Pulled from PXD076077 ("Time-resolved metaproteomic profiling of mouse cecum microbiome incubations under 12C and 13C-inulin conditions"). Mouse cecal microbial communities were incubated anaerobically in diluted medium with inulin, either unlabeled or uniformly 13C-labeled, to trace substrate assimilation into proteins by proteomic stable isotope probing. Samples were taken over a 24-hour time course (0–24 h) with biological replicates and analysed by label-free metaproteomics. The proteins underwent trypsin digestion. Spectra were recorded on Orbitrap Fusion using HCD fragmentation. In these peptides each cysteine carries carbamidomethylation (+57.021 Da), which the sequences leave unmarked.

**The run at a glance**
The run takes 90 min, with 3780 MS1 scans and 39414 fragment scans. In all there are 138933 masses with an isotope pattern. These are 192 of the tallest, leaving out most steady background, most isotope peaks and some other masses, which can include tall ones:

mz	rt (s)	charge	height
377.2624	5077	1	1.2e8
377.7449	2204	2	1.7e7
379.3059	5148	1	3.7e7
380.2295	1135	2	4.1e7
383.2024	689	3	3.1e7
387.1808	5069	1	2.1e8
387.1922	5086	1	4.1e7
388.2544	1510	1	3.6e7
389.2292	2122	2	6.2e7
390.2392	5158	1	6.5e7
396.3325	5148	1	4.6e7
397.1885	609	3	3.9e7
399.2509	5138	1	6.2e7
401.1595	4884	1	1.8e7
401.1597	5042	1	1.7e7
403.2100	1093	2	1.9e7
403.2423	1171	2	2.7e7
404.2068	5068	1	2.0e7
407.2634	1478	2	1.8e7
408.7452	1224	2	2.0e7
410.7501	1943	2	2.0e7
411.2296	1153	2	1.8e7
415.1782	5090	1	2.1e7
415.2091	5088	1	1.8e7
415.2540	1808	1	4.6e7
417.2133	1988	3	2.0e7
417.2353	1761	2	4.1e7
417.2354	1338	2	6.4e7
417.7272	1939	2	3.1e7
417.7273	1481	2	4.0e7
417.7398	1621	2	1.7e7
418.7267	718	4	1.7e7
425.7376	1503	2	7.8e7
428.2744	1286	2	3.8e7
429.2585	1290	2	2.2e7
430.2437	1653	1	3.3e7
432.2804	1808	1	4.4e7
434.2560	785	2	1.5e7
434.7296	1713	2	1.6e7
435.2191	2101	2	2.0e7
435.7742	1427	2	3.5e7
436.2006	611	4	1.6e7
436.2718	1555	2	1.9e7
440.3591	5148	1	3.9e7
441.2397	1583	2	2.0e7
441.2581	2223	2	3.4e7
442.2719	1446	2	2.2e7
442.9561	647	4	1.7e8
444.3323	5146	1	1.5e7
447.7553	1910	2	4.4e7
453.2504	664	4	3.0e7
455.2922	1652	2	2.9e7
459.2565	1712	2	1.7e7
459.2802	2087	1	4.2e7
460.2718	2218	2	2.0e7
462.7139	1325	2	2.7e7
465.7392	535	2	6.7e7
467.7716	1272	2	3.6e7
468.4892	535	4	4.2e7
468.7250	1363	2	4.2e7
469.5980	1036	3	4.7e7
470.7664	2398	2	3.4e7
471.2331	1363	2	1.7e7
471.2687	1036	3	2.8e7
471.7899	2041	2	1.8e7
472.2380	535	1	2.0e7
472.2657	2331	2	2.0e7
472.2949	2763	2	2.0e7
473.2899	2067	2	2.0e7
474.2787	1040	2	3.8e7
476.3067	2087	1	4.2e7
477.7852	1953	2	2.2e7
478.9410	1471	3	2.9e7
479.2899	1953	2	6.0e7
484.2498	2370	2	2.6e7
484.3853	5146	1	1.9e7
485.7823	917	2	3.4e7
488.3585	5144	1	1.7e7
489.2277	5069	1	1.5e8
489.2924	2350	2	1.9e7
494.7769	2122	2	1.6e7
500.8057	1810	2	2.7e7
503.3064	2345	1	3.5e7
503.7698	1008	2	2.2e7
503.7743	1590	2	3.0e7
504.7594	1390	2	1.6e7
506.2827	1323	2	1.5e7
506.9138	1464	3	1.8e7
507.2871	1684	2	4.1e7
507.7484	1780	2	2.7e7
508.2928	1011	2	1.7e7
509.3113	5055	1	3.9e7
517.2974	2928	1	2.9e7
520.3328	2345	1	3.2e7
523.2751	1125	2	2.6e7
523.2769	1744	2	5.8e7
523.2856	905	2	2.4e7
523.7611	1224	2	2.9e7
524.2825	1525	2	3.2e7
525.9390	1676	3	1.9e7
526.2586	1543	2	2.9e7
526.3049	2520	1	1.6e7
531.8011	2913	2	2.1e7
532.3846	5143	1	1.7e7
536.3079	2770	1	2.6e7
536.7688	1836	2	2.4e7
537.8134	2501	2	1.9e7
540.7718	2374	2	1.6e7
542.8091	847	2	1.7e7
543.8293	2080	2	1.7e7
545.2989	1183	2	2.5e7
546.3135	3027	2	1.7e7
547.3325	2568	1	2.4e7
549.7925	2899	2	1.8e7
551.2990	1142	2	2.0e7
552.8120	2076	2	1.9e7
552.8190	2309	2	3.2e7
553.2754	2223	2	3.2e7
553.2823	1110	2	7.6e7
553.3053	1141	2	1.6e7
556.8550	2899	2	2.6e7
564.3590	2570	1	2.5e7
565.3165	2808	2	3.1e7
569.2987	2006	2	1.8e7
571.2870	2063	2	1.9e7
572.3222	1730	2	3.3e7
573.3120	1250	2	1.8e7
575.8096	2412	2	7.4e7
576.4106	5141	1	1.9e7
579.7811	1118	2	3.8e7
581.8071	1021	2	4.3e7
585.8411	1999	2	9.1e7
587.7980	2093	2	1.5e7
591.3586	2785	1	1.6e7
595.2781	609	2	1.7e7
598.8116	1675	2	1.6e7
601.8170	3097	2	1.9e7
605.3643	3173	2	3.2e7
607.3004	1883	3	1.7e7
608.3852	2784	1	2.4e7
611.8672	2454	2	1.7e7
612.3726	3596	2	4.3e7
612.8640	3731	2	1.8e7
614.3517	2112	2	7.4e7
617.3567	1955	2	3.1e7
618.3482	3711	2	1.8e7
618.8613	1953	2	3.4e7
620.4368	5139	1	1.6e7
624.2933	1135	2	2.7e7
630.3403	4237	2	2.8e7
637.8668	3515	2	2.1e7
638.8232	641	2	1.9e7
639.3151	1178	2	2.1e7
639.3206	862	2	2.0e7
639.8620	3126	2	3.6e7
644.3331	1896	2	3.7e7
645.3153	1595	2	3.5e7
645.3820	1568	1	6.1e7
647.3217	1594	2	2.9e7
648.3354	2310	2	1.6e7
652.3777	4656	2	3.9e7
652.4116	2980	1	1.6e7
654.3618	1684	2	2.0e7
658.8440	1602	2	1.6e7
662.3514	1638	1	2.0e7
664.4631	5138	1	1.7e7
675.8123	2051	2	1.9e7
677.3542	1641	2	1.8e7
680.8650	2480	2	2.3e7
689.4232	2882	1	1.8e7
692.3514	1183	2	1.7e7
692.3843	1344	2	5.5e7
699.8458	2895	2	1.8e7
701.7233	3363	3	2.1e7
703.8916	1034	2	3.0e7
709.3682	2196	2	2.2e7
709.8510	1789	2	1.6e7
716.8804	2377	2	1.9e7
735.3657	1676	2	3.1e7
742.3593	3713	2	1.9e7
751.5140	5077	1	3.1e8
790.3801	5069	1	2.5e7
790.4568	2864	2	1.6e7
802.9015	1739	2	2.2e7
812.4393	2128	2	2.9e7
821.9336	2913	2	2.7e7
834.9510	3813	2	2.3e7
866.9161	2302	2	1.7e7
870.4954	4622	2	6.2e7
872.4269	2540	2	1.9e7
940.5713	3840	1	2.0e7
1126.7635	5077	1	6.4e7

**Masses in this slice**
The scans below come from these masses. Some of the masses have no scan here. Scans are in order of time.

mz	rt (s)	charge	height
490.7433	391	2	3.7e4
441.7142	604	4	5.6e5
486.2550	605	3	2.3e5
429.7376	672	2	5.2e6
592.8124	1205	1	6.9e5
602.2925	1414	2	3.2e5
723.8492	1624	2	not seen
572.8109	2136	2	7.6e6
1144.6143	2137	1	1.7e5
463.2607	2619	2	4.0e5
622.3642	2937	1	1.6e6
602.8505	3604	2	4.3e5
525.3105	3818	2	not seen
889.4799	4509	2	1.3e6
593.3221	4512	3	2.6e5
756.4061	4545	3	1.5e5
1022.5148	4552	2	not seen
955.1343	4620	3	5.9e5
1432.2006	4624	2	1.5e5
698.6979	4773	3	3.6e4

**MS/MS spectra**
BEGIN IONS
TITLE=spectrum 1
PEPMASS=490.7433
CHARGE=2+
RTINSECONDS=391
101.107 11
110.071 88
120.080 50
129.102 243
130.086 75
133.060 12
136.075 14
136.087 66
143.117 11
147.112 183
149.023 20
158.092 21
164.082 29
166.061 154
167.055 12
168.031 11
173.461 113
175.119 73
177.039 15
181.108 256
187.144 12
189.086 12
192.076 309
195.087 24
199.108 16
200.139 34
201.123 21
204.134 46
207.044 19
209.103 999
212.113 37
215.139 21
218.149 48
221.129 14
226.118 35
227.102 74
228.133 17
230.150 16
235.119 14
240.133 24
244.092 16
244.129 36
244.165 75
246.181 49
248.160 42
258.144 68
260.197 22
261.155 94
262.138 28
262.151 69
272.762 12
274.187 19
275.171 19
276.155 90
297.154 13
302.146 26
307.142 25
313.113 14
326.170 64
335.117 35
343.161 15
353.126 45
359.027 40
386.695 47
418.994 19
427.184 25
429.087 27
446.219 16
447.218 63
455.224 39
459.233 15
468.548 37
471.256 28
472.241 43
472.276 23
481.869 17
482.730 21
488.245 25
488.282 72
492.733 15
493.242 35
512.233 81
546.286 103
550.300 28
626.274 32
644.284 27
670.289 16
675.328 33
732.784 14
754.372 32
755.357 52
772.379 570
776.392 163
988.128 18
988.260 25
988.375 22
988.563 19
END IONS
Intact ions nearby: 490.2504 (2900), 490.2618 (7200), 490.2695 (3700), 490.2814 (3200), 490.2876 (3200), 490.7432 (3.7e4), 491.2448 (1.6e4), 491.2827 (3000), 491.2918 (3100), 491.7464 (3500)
Assignments:
147.112 y1 +K
261.155 y2 +N
447.218 y4 +GE
546.286 y5 +V
675.328 y6 +E
772.379 y7 +P
386.695 y7^2
455.224 y8^2 +H
209.103 b2 +AH
129.102 y1-H2O
130.086 y1-NH3
244.129 y2-NH3
754.372 y7-H2O
755.357 y7-NH3
446.219 y8-H2O^2
181.108 a2
199.108 PE-CO internal
227.102 PE internal
235.119 HP internal
244.092 EN internal
326.170 PEV internal
512.233 PEVGE internal
626.274 PEVGEN internal
101.107 Imm-K
110.071 Imm-H
Peptide candidates:
1. AHPEVGENK (99%)

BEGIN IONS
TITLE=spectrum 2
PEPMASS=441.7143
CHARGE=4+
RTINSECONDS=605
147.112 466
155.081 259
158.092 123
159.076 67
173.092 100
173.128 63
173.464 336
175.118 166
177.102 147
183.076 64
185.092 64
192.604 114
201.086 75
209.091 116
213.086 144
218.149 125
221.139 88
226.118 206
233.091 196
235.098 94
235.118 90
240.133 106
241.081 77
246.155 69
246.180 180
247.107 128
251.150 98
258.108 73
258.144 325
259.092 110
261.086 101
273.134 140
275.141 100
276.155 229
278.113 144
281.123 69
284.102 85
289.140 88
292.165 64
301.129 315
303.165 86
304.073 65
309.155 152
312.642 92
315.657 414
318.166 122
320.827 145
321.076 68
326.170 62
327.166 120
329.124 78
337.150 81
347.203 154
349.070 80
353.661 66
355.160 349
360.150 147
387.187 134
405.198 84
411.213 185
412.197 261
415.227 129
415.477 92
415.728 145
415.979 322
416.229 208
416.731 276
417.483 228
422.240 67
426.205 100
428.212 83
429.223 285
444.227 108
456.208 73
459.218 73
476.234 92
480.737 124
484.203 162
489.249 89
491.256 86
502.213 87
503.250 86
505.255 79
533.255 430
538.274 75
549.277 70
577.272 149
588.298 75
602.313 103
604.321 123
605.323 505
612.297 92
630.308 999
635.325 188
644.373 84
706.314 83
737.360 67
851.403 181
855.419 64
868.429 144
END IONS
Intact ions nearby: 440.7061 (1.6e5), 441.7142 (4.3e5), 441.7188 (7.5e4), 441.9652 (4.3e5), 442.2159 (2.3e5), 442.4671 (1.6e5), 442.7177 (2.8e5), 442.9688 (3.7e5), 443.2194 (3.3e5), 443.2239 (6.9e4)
Assignments:
147.112 y1 +K
276.155 y2 +E
405.198 y3 +E
476.234 y4 +A
533.255 y5 +G
630.308 y6 +P
315.657 y6^2
292.165 b2 +KY
429.223 b3 +H
868.429 b7
503.250 b8^2 +H
258.144 y2-H2O
387.187 y3-H2O
612.297 y6-H2O
275.141 b2-NH3
411.213 b3-H2O
412.197 b3-NH3
312.642 b5-NH3^2
737.360 b6-NH3
851.403 b7-NH3
426.205 b7-NH3^2
226.118 PGA internal
258.108 GAE internal
326.170 PDL internal
355.160 EPGA internal
484.203 PGAEE internal
577.272 PDLNH internal
706.314 PDLNHE internal
Peptide candidates:
1. KYHPDLNHEPGAEEK (99%)

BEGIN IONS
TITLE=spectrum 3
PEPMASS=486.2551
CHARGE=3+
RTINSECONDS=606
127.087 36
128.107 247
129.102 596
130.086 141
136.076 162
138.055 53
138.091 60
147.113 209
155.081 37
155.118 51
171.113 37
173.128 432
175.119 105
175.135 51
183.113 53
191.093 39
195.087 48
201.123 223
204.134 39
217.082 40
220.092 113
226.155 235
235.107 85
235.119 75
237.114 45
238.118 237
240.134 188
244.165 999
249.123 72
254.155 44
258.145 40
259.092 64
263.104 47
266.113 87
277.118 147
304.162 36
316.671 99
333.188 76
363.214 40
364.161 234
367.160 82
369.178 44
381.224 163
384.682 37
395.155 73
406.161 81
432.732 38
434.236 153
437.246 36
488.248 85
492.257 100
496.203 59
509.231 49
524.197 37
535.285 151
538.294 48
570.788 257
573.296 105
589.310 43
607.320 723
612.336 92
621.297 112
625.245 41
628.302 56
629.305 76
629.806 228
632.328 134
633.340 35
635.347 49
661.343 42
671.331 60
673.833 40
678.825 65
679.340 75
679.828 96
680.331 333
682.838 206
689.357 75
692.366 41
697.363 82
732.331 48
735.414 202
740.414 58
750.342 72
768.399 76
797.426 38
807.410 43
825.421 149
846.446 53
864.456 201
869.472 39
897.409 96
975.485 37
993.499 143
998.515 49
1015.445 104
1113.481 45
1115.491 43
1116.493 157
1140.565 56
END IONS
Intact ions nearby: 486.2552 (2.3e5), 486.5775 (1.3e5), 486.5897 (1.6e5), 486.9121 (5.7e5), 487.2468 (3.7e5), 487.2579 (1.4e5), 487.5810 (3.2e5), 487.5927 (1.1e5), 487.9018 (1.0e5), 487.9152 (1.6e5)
Assignments:
175.119 y1 +R
333.188 y3 +AS
434.236 y4 +T
535.285 y5 +T
316.671 y6^2 +P
689.357 y7 +G
697.363 b7
768.399 b8 +A
825.421 b9 +G
680.331 b7-NH3
807.410 b9-H2O
797.426 a9
Peptide candidates:
1. EGRPIGSAGPTTASR (90%)

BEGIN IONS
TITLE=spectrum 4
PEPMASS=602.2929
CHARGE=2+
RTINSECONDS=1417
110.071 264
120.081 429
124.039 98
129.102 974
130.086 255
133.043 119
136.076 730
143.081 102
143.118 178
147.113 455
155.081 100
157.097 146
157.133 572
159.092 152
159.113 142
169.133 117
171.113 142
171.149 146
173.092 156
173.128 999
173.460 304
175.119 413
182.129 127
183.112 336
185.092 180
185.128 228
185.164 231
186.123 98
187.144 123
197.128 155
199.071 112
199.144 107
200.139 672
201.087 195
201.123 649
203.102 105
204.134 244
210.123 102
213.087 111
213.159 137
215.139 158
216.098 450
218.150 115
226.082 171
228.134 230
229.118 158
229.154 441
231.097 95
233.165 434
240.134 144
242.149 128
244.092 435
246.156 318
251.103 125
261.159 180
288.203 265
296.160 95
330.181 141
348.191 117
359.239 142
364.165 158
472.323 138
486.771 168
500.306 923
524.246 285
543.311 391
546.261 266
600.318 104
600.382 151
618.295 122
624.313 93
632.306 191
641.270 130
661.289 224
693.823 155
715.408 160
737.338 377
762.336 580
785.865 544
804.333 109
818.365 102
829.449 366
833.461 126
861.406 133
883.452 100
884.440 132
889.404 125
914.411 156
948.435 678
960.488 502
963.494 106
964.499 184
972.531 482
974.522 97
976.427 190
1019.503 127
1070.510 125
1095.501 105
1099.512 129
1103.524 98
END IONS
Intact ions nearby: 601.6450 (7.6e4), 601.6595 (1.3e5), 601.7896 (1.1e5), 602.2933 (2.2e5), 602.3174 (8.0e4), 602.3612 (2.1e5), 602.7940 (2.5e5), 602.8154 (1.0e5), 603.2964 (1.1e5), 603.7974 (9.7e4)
Assignments:
175.119 y1 +R
246.156 y2 +A
359.239 y3 +I
472.323 y4 +L
600.382 y5 +Q
715.408 y6 +D
829.449 y7 +N
960.488 y8 +M
244.092 b2 +NE
226.082 b2-H2O
216.098 a2
Peptide candidates:
1. NEMNDQLIAR (90%)

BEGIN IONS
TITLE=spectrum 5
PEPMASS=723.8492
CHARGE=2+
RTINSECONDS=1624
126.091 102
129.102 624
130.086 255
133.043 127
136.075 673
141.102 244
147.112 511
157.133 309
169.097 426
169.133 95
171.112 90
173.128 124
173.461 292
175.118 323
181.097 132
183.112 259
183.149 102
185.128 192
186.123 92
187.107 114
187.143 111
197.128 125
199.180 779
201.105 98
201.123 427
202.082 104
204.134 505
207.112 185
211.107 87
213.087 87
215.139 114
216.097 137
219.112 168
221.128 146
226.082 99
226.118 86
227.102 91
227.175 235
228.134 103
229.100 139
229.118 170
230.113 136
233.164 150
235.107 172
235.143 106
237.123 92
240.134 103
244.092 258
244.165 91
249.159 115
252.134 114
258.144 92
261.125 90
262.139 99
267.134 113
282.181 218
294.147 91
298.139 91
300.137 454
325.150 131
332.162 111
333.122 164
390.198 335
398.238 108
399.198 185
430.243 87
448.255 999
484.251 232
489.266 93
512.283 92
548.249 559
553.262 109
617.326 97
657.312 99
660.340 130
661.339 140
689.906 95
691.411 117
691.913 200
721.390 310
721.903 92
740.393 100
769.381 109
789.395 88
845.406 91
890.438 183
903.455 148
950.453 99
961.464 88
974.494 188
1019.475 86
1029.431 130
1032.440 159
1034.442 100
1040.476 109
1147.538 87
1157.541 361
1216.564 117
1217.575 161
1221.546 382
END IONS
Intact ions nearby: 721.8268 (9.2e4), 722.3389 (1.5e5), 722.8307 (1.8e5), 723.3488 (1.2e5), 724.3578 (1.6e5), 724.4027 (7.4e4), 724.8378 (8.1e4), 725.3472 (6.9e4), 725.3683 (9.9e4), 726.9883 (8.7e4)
Assignments:
147.112 y1 +K
262.139 y2 +D
399.198 y3 +H
512.283 y4 +L
740.393 y6 +EV
903.455 y7 +Y
974.494 y8 +A
1217.575 y10 +NE
229.118 b2 +EV
129.102 y1-H2O
130.086 y1-NH3
211.107 b2-H2O
325.150 b3-H2O
201.123 a2
136.075 Imm-Y
Peptide candidates:
1. EVNEAYEVLHDK via the M+1 peak (95%)

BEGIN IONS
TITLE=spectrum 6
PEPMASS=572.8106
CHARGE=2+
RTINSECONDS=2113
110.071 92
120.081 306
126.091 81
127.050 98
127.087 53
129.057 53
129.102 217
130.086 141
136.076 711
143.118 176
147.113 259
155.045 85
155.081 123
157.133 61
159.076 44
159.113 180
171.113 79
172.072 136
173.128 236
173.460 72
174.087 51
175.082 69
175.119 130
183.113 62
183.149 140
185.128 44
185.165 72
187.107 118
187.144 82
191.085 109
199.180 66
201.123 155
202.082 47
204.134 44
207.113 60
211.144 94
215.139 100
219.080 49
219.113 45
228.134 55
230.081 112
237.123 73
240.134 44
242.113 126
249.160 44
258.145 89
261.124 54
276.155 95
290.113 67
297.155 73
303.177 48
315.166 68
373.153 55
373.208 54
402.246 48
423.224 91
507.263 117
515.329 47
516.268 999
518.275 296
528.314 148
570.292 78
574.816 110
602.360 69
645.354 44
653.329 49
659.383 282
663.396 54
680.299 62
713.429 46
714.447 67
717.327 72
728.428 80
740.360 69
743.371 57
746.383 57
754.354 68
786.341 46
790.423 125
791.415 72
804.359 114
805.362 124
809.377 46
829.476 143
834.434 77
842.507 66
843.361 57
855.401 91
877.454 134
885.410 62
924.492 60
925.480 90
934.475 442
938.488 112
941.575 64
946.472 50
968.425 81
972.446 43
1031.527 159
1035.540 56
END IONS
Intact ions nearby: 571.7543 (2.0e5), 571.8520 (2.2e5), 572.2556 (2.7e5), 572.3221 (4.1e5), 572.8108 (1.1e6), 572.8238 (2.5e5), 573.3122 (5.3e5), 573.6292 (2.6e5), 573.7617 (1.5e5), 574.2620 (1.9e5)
Assignments:
175.119 y1 +R
402.246 y3 +IN
515.329 y4 +I
602.360 y5 +S
659.383 y6 +G
790.423 y7 +M
877.454 y8 +S
934.475 y9 +G
1031.527 y10 +P
516.268 y10^2
211.144 b2 +IP
743.371 b8
507.263 y10-H2O^2
183.149 a2
240.134 GSI-H2O internal
242.113 PGS internal
258.145 GSI internal
373.153 PGSM internal
Peptide candidates:
1. IPGSMGSIINR (99%)

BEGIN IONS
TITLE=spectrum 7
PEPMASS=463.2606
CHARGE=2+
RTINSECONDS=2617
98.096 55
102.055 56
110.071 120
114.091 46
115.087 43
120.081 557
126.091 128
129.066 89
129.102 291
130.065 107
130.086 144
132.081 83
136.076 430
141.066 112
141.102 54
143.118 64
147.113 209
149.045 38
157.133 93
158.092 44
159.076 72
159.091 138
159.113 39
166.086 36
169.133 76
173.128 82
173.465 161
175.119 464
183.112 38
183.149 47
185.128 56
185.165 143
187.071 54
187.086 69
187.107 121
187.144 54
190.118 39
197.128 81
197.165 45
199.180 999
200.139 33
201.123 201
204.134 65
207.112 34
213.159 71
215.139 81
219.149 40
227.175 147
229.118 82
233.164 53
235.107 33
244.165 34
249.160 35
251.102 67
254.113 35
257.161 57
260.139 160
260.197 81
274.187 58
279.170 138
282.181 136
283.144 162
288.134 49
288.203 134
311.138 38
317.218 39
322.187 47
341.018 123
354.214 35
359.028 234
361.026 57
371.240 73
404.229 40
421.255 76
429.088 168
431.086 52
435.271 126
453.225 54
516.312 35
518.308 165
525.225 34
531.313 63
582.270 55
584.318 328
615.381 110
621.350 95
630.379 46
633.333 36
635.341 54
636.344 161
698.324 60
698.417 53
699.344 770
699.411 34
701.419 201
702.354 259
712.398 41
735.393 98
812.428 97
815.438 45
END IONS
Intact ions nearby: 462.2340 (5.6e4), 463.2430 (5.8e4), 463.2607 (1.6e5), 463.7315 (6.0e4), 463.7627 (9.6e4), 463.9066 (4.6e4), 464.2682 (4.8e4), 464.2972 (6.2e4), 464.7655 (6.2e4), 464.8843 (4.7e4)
Assignments:
175.119 y1 +R
274.187 y2 +V
421.255 y3 +F
584.318 y4 +Y
699.344 y5 +D
812.428 y6 +I
227.175 b2 +LI
158.092 y1-NH3
257.161 y2-NH3
404.229 y3-NH3
199.180 a2
120.081 Imm-F
136.076 Imm-Y
Peptide candidates:
1. LIDYFVR (95%)

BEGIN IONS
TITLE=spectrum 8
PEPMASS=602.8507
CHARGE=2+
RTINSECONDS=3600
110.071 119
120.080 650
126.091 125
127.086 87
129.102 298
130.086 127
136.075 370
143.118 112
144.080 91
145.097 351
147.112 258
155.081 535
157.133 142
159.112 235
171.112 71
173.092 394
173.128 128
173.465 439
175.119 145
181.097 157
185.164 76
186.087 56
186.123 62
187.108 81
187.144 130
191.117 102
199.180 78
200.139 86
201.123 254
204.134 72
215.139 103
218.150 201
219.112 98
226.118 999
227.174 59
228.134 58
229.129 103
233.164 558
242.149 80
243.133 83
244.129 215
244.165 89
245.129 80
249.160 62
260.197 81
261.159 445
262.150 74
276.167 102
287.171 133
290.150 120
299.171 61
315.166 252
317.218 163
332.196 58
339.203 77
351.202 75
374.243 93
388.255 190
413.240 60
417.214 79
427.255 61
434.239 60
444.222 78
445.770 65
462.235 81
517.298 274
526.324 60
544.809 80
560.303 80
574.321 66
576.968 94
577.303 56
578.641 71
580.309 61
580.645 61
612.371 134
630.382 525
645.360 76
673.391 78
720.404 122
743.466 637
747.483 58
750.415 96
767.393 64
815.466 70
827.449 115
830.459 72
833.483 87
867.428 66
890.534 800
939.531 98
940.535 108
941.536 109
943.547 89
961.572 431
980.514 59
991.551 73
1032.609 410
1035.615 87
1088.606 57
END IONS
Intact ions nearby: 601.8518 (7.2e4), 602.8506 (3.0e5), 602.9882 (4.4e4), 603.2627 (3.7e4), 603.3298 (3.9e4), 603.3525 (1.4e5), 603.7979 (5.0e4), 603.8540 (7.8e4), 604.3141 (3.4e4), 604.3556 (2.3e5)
Assignments:
147.112 y1 +K
218.150 y2 +A
317.218 y3 +V
388.255 y4 +A
517.298 y5 +E
630.382 y6 +L
743.466 y7 +L
890.534 y8 +F
445.770 y8^2
961.572 y9 +A
1032.609 y10 +A
173.092 b2 +AT
244.129 b3 +A
315.166 b4 +A
462.235 b5 +F
129.102 y1-H2O
130.086 y1-NH3
200.139 y2-H2O
201.123 y2-NH3
612.371 y6-H2O
155.081 b2-H2O
226.118 b3-H2O
444.222 b5-H2O
145.097 a2
287.171 a4
434.239 a5
143.118 AV-CO internal
171.112 AV internal
191.117 AF-CO internal
199.180 LL-CO internal
215.139 LE-CO internal
219.112 AF internal
227.174 LL internal
233.164 FL-CO internal
242.149 AVA internal
243.133 LE internal
261.159 FL internal
290.150 AAF internal
332.196 AFL internal
374.243 FLL internal
413.240 LEAV internal
427.255 LLEA internal
120.080 Imm-F
Peptide candidates:
1. ATAAFLLEAVAK (99%)

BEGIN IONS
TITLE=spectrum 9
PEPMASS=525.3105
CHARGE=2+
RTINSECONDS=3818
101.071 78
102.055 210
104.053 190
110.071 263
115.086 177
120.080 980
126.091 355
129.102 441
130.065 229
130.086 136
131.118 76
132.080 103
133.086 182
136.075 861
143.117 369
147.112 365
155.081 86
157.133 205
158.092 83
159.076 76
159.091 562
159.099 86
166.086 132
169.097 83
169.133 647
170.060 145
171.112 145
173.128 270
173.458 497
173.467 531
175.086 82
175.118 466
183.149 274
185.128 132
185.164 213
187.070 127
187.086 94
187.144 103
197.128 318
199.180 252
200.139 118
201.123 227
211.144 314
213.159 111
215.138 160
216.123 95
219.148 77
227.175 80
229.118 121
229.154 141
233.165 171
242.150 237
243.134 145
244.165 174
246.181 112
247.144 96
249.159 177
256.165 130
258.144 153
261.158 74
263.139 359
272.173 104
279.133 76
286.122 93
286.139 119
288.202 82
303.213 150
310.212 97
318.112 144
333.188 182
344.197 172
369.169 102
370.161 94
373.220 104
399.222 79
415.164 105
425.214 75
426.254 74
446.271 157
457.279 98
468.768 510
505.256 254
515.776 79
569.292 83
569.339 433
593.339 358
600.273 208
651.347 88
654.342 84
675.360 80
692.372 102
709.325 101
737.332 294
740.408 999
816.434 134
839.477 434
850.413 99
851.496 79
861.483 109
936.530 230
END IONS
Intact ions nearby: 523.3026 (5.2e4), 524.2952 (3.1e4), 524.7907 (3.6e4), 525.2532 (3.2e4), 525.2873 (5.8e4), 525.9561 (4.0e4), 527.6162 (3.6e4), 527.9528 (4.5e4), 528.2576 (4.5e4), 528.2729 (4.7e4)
Assignments:
175.118 y1 +R
333.188 y3 +TG
446.271 y4 +L
593.339 y5 +F
740.408 y6 +F
839.477 y7 +V
936.530 y8 +P
468.768 y8^2
211.144 b2 +IP
310.212 b3 +V
457.279 b4 +F
158.092 y1-NH3
183.149 a2
344.197 PVF internal
120.080 Imm-F
Peptide candidates:
1. IPVFFLTGR (99%)

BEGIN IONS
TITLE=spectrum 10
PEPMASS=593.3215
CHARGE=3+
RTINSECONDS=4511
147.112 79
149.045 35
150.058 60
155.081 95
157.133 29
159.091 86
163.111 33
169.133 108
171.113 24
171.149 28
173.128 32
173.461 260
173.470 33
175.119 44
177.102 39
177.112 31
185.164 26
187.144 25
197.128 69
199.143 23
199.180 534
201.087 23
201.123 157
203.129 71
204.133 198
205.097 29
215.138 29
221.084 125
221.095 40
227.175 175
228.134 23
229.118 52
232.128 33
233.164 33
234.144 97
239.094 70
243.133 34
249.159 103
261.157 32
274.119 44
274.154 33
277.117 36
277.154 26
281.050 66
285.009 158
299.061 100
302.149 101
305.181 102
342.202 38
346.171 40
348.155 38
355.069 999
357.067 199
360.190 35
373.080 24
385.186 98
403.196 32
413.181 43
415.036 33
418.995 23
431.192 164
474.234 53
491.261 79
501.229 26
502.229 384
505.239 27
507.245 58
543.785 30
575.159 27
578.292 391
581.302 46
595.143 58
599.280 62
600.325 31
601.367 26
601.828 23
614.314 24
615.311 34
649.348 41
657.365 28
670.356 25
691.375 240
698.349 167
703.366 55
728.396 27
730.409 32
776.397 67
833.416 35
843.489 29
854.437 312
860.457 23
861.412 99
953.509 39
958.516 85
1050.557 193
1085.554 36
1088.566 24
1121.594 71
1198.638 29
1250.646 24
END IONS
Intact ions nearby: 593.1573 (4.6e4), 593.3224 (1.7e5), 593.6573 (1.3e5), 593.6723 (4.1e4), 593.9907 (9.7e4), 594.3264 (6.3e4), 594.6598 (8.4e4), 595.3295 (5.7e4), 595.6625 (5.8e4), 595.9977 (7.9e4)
Assignments:
147.112 y1 +K
234.144 y2 +S
305.181 y3 +A
491.261 y4 +W
578.292 y5 +S
691.375 y6 +I
854.437 y7 +Y
953.509 y8 +V
1050.557 y9 +P
1121.594 y10 +A
1250.646 y11 +E
776.397 y14^2 +PGF
227.175 b2 +LI
657.365 b6
728.396 b7 +A
474.234 y4-NH3
199.180 a2
302.149 PGF internal
348.155 FEA internal
360.190 PVY internal
431.192 PGFE internal
502.229 PGFEA internal
599.280 PGFEAP internal
159.091 Imm-W
Peptide candidates:
1. LIPGFEAPVYISWASK (99%)

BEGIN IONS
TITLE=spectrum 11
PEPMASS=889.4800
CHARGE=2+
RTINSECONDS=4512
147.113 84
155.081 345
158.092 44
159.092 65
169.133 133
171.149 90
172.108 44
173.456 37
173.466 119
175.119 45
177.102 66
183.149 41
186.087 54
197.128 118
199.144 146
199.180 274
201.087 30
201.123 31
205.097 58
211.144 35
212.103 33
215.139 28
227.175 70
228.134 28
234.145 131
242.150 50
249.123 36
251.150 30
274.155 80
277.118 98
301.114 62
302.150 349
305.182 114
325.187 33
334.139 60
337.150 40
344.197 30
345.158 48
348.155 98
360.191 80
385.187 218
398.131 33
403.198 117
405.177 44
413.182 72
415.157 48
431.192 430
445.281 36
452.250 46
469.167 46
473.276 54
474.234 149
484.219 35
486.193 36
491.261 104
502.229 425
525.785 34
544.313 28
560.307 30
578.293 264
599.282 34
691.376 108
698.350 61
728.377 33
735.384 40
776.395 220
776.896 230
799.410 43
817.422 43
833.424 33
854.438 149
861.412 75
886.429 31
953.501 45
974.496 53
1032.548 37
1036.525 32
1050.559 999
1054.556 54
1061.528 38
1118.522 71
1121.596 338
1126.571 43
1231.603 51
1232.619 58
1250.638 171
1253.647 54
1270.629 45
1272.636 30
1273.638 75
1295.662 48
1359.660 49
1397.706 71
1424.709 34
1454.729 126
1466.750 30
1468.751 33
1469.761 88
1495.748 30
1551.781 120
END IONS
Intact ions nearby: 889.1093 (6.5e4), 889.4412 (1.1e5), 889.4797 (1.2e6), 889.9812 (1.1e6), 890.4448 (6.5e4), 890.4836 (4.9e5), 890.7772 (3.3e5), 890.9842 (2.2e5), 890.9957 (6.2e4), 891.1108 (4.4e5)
The same neutral mass as scan 10, at another charge and at about the same time. The peaks in common include that scan's y5, y6, y7, y8, y9, y10, y11 and y14^2.
Assignments:
147.113 y1 +K
234.145 y2 +S
305.182 y3 +A
491.261 y4 +W
578.293 y5 +S
691.376 y6 +I
854.438 y7 +Y
953.501 y8 +V
1050.559 y9 +P
525.785 y9^2
1121.596 y10 +A
1250.638 y11 +E
1397.706 y12 +F
1454.729 y13 +G
1551.781 y14 +P
776.395 y14^2
227.175 b2 +LI
474.234 y4-NH3
1032.548 y9-H2O
1232.619 y11-H2O
199.180 a2
302.150 PGF internal
334.139 GFE internal
345.158 SWA internal
348.155 FEA internal
360.191 PVY internal
405.177 GFEA internal
431.192 PGFE internal
473.276 PVYI internal
502.229 PGFEA internal
560.307 PVYIS internal
599.282 PGFEAP internal
159.092 Imm-W
776.896 y14^2+i
Peptide candidates:
1. LIPGFEAPVYISWASK (99%)

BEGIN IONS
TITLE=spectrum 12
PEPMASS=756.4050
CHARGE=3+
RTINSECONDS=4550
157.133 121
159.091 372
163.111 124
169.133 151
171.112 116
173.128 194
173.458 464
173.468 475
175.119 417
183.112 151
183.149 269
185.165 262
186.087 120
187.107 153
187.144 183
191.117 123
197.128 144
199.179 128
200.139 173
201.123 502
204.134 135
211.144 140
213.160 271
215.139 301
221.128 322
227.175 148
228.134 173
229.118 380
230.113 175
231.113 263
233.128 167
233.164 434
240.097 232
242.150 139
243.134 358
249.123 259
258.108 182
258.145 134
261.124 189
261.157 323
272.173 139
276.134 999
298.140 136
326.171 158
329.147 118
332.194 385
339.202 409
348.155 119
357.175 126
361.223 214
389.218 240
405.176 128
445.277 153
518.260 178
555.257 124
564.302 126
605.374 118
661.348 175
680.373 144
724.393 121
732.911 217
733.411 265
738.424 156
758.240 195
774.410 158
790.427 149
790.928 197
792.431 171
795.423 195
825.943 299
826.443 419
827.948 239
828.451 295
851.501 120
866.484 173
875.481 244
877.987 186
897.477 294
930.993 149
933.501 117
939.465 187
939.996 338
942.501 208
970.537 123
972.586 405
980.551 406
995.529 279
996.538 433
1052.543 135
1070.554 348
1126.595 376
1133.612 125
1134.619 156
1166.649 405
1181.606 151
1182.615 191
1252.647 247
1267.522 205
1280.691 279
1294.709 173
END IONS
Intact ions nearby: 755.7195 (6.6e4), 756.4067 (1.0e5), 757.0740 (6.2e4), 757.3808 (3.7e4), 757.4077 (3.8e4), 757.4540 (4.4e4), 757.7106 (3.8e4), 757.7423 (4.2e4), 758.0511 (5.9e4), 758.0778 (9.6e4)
Assignments:
261.157 y2 +NK
332.194 y3 +A
445.277 y4 +I
661.348 y6 +SE
897.477 y8 +HV
996.538 y9 +V
1166.649 y11 +GL
1294.709 y12 +Q
732.911 y14^2 +GI
790.427 y15^2 +D
825.943 y16^2 +A
875.481 y17^2 +V
939.996 y18^2 +E
276.134 b3 +GAF
389.218 b4 +I
518.260 b5 +E
724.393 y14-NH3^2
930.993 y18-H2O^2
795.423 b16-NH3^2
1052.543 b21-NH3^2
361.223 a4
357.175 ADGI internal
733.411 y14^2+i
790.928 y15^2+i
826.443 y16^2+i
Peptide candidates:
1. GAFIEVADGIQGLVHVSEIANK (99%)

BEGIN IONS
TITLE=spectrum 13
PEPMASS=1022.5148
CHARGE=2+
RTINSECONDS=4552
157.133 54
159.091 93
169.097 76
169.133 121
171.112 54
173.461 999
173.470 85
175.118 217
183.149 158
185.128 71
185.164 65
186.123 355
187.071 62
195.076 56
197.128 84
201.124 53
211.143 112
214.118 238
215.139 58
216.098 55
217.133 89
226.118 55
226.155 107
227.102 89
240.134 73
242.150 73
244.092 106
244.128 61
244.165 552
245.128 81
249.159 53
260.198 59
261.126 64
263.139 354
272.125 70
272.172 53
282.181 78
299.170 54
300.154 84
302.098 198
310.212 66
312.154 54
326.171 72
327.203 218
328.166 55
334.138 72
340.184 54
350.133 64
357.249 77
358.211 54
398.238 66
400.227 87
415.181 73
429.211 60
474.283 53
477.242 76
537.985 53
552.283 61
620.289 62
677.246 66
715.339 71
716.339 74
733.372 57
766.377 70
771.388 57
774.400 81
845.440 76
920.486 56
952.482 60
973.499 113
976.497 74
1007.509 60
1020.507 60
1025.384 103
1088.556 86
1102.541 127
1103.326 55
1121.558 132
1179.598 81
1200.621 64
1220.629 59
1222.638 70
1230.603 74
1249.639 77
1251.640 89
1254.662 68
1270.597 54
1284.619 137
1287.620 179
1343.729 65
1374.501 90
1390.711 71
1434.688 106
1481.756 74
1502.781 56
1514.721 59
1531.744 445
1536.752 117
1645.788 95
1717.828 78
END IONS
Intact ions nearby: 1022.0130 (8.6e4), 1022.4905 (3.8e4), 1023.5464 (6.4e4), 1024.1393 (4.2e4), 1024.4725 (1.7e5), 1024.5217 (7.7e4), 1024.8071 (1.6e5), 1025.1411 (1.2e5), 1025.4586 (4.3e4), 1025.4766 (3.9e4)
Assignments:
175.118 y1 +R
474.283 y3 +WI
774.400 y5 +WN
845.440 y6 +A
973.499 y7 +Q
1102.541 y8 +E
1230.603 y9 +Q
1287.620 y10 +G
1434.688 y11 +F
1531.744 y12 +P
766.377 y12^2
1645.788 y13 +N
214.118 b2 +NV
327.203 b3 +L
398.238 b4 +A
1270.597 y10-NH3
1514.721 y12-NH3
186.123 a2
299.170 LAN internal
159.091 Imm-W
Peptide candidates:
1. NVLANPFGQEQAWNWIR via the M+1 peak (99%)

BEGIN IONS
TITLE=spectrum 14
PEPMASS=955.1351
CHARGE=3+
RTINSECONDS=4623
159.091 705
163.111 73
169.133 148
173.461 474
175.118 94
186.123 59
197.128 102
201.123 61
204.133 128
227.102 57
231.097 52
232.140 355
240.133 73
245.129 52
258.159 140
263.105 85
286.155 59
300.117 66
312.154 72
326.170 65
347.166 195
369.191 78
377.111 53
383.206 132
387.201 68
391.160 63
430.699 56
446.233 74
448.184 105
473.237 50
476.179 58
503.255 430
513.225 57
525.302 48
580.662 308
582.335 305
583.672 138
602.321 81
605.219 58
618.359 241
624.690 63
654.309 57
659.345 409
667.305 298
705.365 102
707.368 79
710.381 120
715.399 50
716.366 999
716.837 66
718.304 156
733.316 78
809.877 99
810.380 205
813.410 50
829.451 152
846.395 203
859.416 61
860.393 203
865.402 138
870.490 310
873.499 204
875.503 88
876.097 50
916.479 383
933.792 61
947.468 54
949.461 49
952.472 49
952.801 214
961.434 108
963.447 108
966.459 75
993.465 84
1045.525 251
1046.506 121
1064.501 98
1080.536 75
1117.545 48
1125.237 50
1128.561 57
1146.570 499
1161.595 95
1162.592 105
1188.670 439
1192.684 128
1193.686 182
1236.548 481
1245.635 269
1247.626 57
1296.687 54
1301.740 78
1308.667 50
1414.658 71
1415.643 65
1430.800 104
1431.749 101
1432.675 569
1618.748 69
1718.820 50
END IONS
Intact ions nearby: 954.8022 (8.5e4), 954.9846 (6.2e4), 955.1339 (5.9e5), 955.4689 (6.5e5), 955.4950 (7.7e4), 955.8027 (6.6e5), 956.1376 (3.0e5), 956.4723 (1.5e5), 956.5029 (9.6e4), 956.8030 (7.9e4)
Assignments:
175.118 y1 +R
232.140 y2 +G
347.166 y3 +D
446.233 y4 +V
503.255 y5 +G
602.321 y6 +V
659.345 y7 +G
716.366 y8 +G
829.451 y9 +I
916.479 y10 +S
1045.525 y11 +E
1146.570 y12 +T
1245.635 y13 +V
733.316 b6
846.395 b7 +I
993.465 b8 +F
1064.501 b9 +A
1236.548 b11 +GD
1432.675 b13 +PV
1618.748 b14 +W
1128.561 y12-H2O
1414.658 b13-H2O
1415.643 b13-NH3
949.461 precursor-NH3^3
169.133 PV-CO internal
197.128 PV internal
201.123 VT internal
227.102 PE internal
231.097 TE internal
258.159 VW-CO internal
286.155 VW internal
312.154 DPV internal
369.191 WVT-H2O internal
383.206 PVW internal
387.201 WVT internal
391.160 FAGD internal
159.091 Imm-W
Peptide candidates:
1. TPEYNQIFAGDPVWVTESIGGVGVDGR (98%)

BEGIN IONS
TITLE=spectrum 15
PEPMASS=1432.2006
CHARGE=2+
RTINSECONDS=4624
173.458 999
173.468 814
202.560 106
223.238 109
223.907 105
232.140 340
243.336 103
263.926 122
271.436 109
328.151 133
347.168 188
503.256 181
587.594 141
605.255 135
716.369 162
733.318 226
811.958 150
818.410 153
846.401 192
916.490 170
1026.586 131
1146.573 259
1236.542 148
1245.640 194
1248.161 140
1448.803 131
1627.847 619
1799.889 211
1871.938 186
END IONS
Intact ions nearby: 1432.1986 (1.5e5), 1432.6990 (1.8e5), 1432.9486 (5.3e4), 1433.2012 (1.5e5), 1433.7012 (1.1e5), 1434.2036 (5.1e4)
The same neutral mass as scan 14, in a different charge state and at about the same time. Shared peaks include that scan's b11, y2, y3, y5, y8, y10, y12 and y13.
Assignments:
232.140 y2 +GR
347.168 y3 +D
503.256 y5 +GV
716.369 y8 +GGV
916.490 y10 +SI
1146.573 y12 +TE
1245.640 y13 +V
1627.847 y16 +PVW
1799.889 y18 +GD
328.151 b3 +TPE
605.255 b5 +YN
733.318 b6 +Q
846.401 b7 +I
1236.542 b11
818.410 a7
Peptide candidates:
1. TPEYNQIFAGDPVWVTESIGGVGVDGR (99%)

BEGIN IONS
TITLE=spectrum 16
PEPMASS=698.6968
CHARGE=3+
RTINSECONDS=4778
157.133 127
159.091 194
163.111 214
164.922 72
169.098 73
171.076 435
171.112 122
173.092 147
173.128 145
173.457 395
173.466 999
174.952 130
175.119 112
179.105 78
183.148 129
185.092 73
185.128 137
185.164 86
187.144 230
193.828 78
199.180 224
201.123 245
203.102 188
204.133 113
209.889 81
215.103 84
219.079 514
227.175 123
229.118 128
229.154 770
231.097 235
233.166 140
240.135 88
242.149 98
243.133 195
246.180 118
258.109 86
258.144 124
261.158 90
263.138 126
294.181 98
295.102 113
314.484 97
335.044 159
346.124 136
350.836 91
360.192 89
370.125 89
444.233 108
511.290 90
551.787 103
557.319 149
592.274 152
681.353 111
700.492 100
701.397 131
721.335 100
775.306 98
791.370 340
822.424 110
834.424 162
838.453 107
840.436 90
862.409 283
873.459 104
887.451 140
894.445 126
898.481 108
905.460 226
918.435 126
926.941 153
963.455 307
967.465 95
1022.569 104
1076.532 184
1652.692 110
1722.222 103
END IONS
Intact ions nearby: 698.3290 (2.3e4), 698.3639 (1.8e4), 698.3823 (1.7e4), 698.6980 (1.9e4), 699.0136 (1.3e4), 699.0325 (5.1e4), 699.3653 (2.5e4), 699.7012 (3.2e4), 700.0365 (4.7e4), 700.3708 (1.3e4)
Assignments:
592.274 y5
791.370 y7 +AQ
862.409 y8 +A
963.455 y9 +T
1076.532 y10 +L
231.097 b2 +TE
346.124 b3 +D
721.335 b6 +VYL
834.424 b7 +L
905.460 b8 +A
258.144 y2-H2O
887.451 b8-H2O
203.102 a2
Peptide candidates:
1. TEDVYLLAILTAAQANMEK (99%)

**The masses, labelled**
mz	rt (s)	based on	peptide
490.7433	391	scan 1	AHPEVGENK
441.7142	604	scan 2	KYHPDLNHEPGAEEK
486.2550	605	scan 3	EGRPIGSAGPTTASR
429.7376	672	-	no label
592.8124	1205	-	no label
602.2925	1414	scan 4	NEMNDQLIAR
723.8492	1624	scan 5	EVNEAYEVLHDK via the M+1 peak
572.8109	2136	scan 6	IPGSMGSIINR
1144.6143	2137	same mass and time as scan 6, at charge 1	IPGSMGSIINR
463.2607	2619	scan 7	LIDYFVR
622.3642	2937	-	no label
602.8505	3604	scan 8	ATAAFLLEAVAK
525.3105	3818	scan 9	IPVFFLTGR
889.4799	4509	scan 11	LIPGFEAPVYISWASK
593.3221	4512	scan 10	LIPGFEAPVYISWASK
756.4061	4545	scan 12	GAFIEVADGIQGLVHVSEIANK
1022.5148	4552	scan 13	NVLANPFGQEQAWNWIR via the M+1 peak
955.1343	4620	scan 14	TPEYNQIFAGDPVWVTESIGGVGVDGR
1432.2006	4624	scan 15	TPEYNQIFAGDPVWVTESIGGVGVDGR
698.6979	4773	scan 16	TEDVYLLAILTAAQANMEK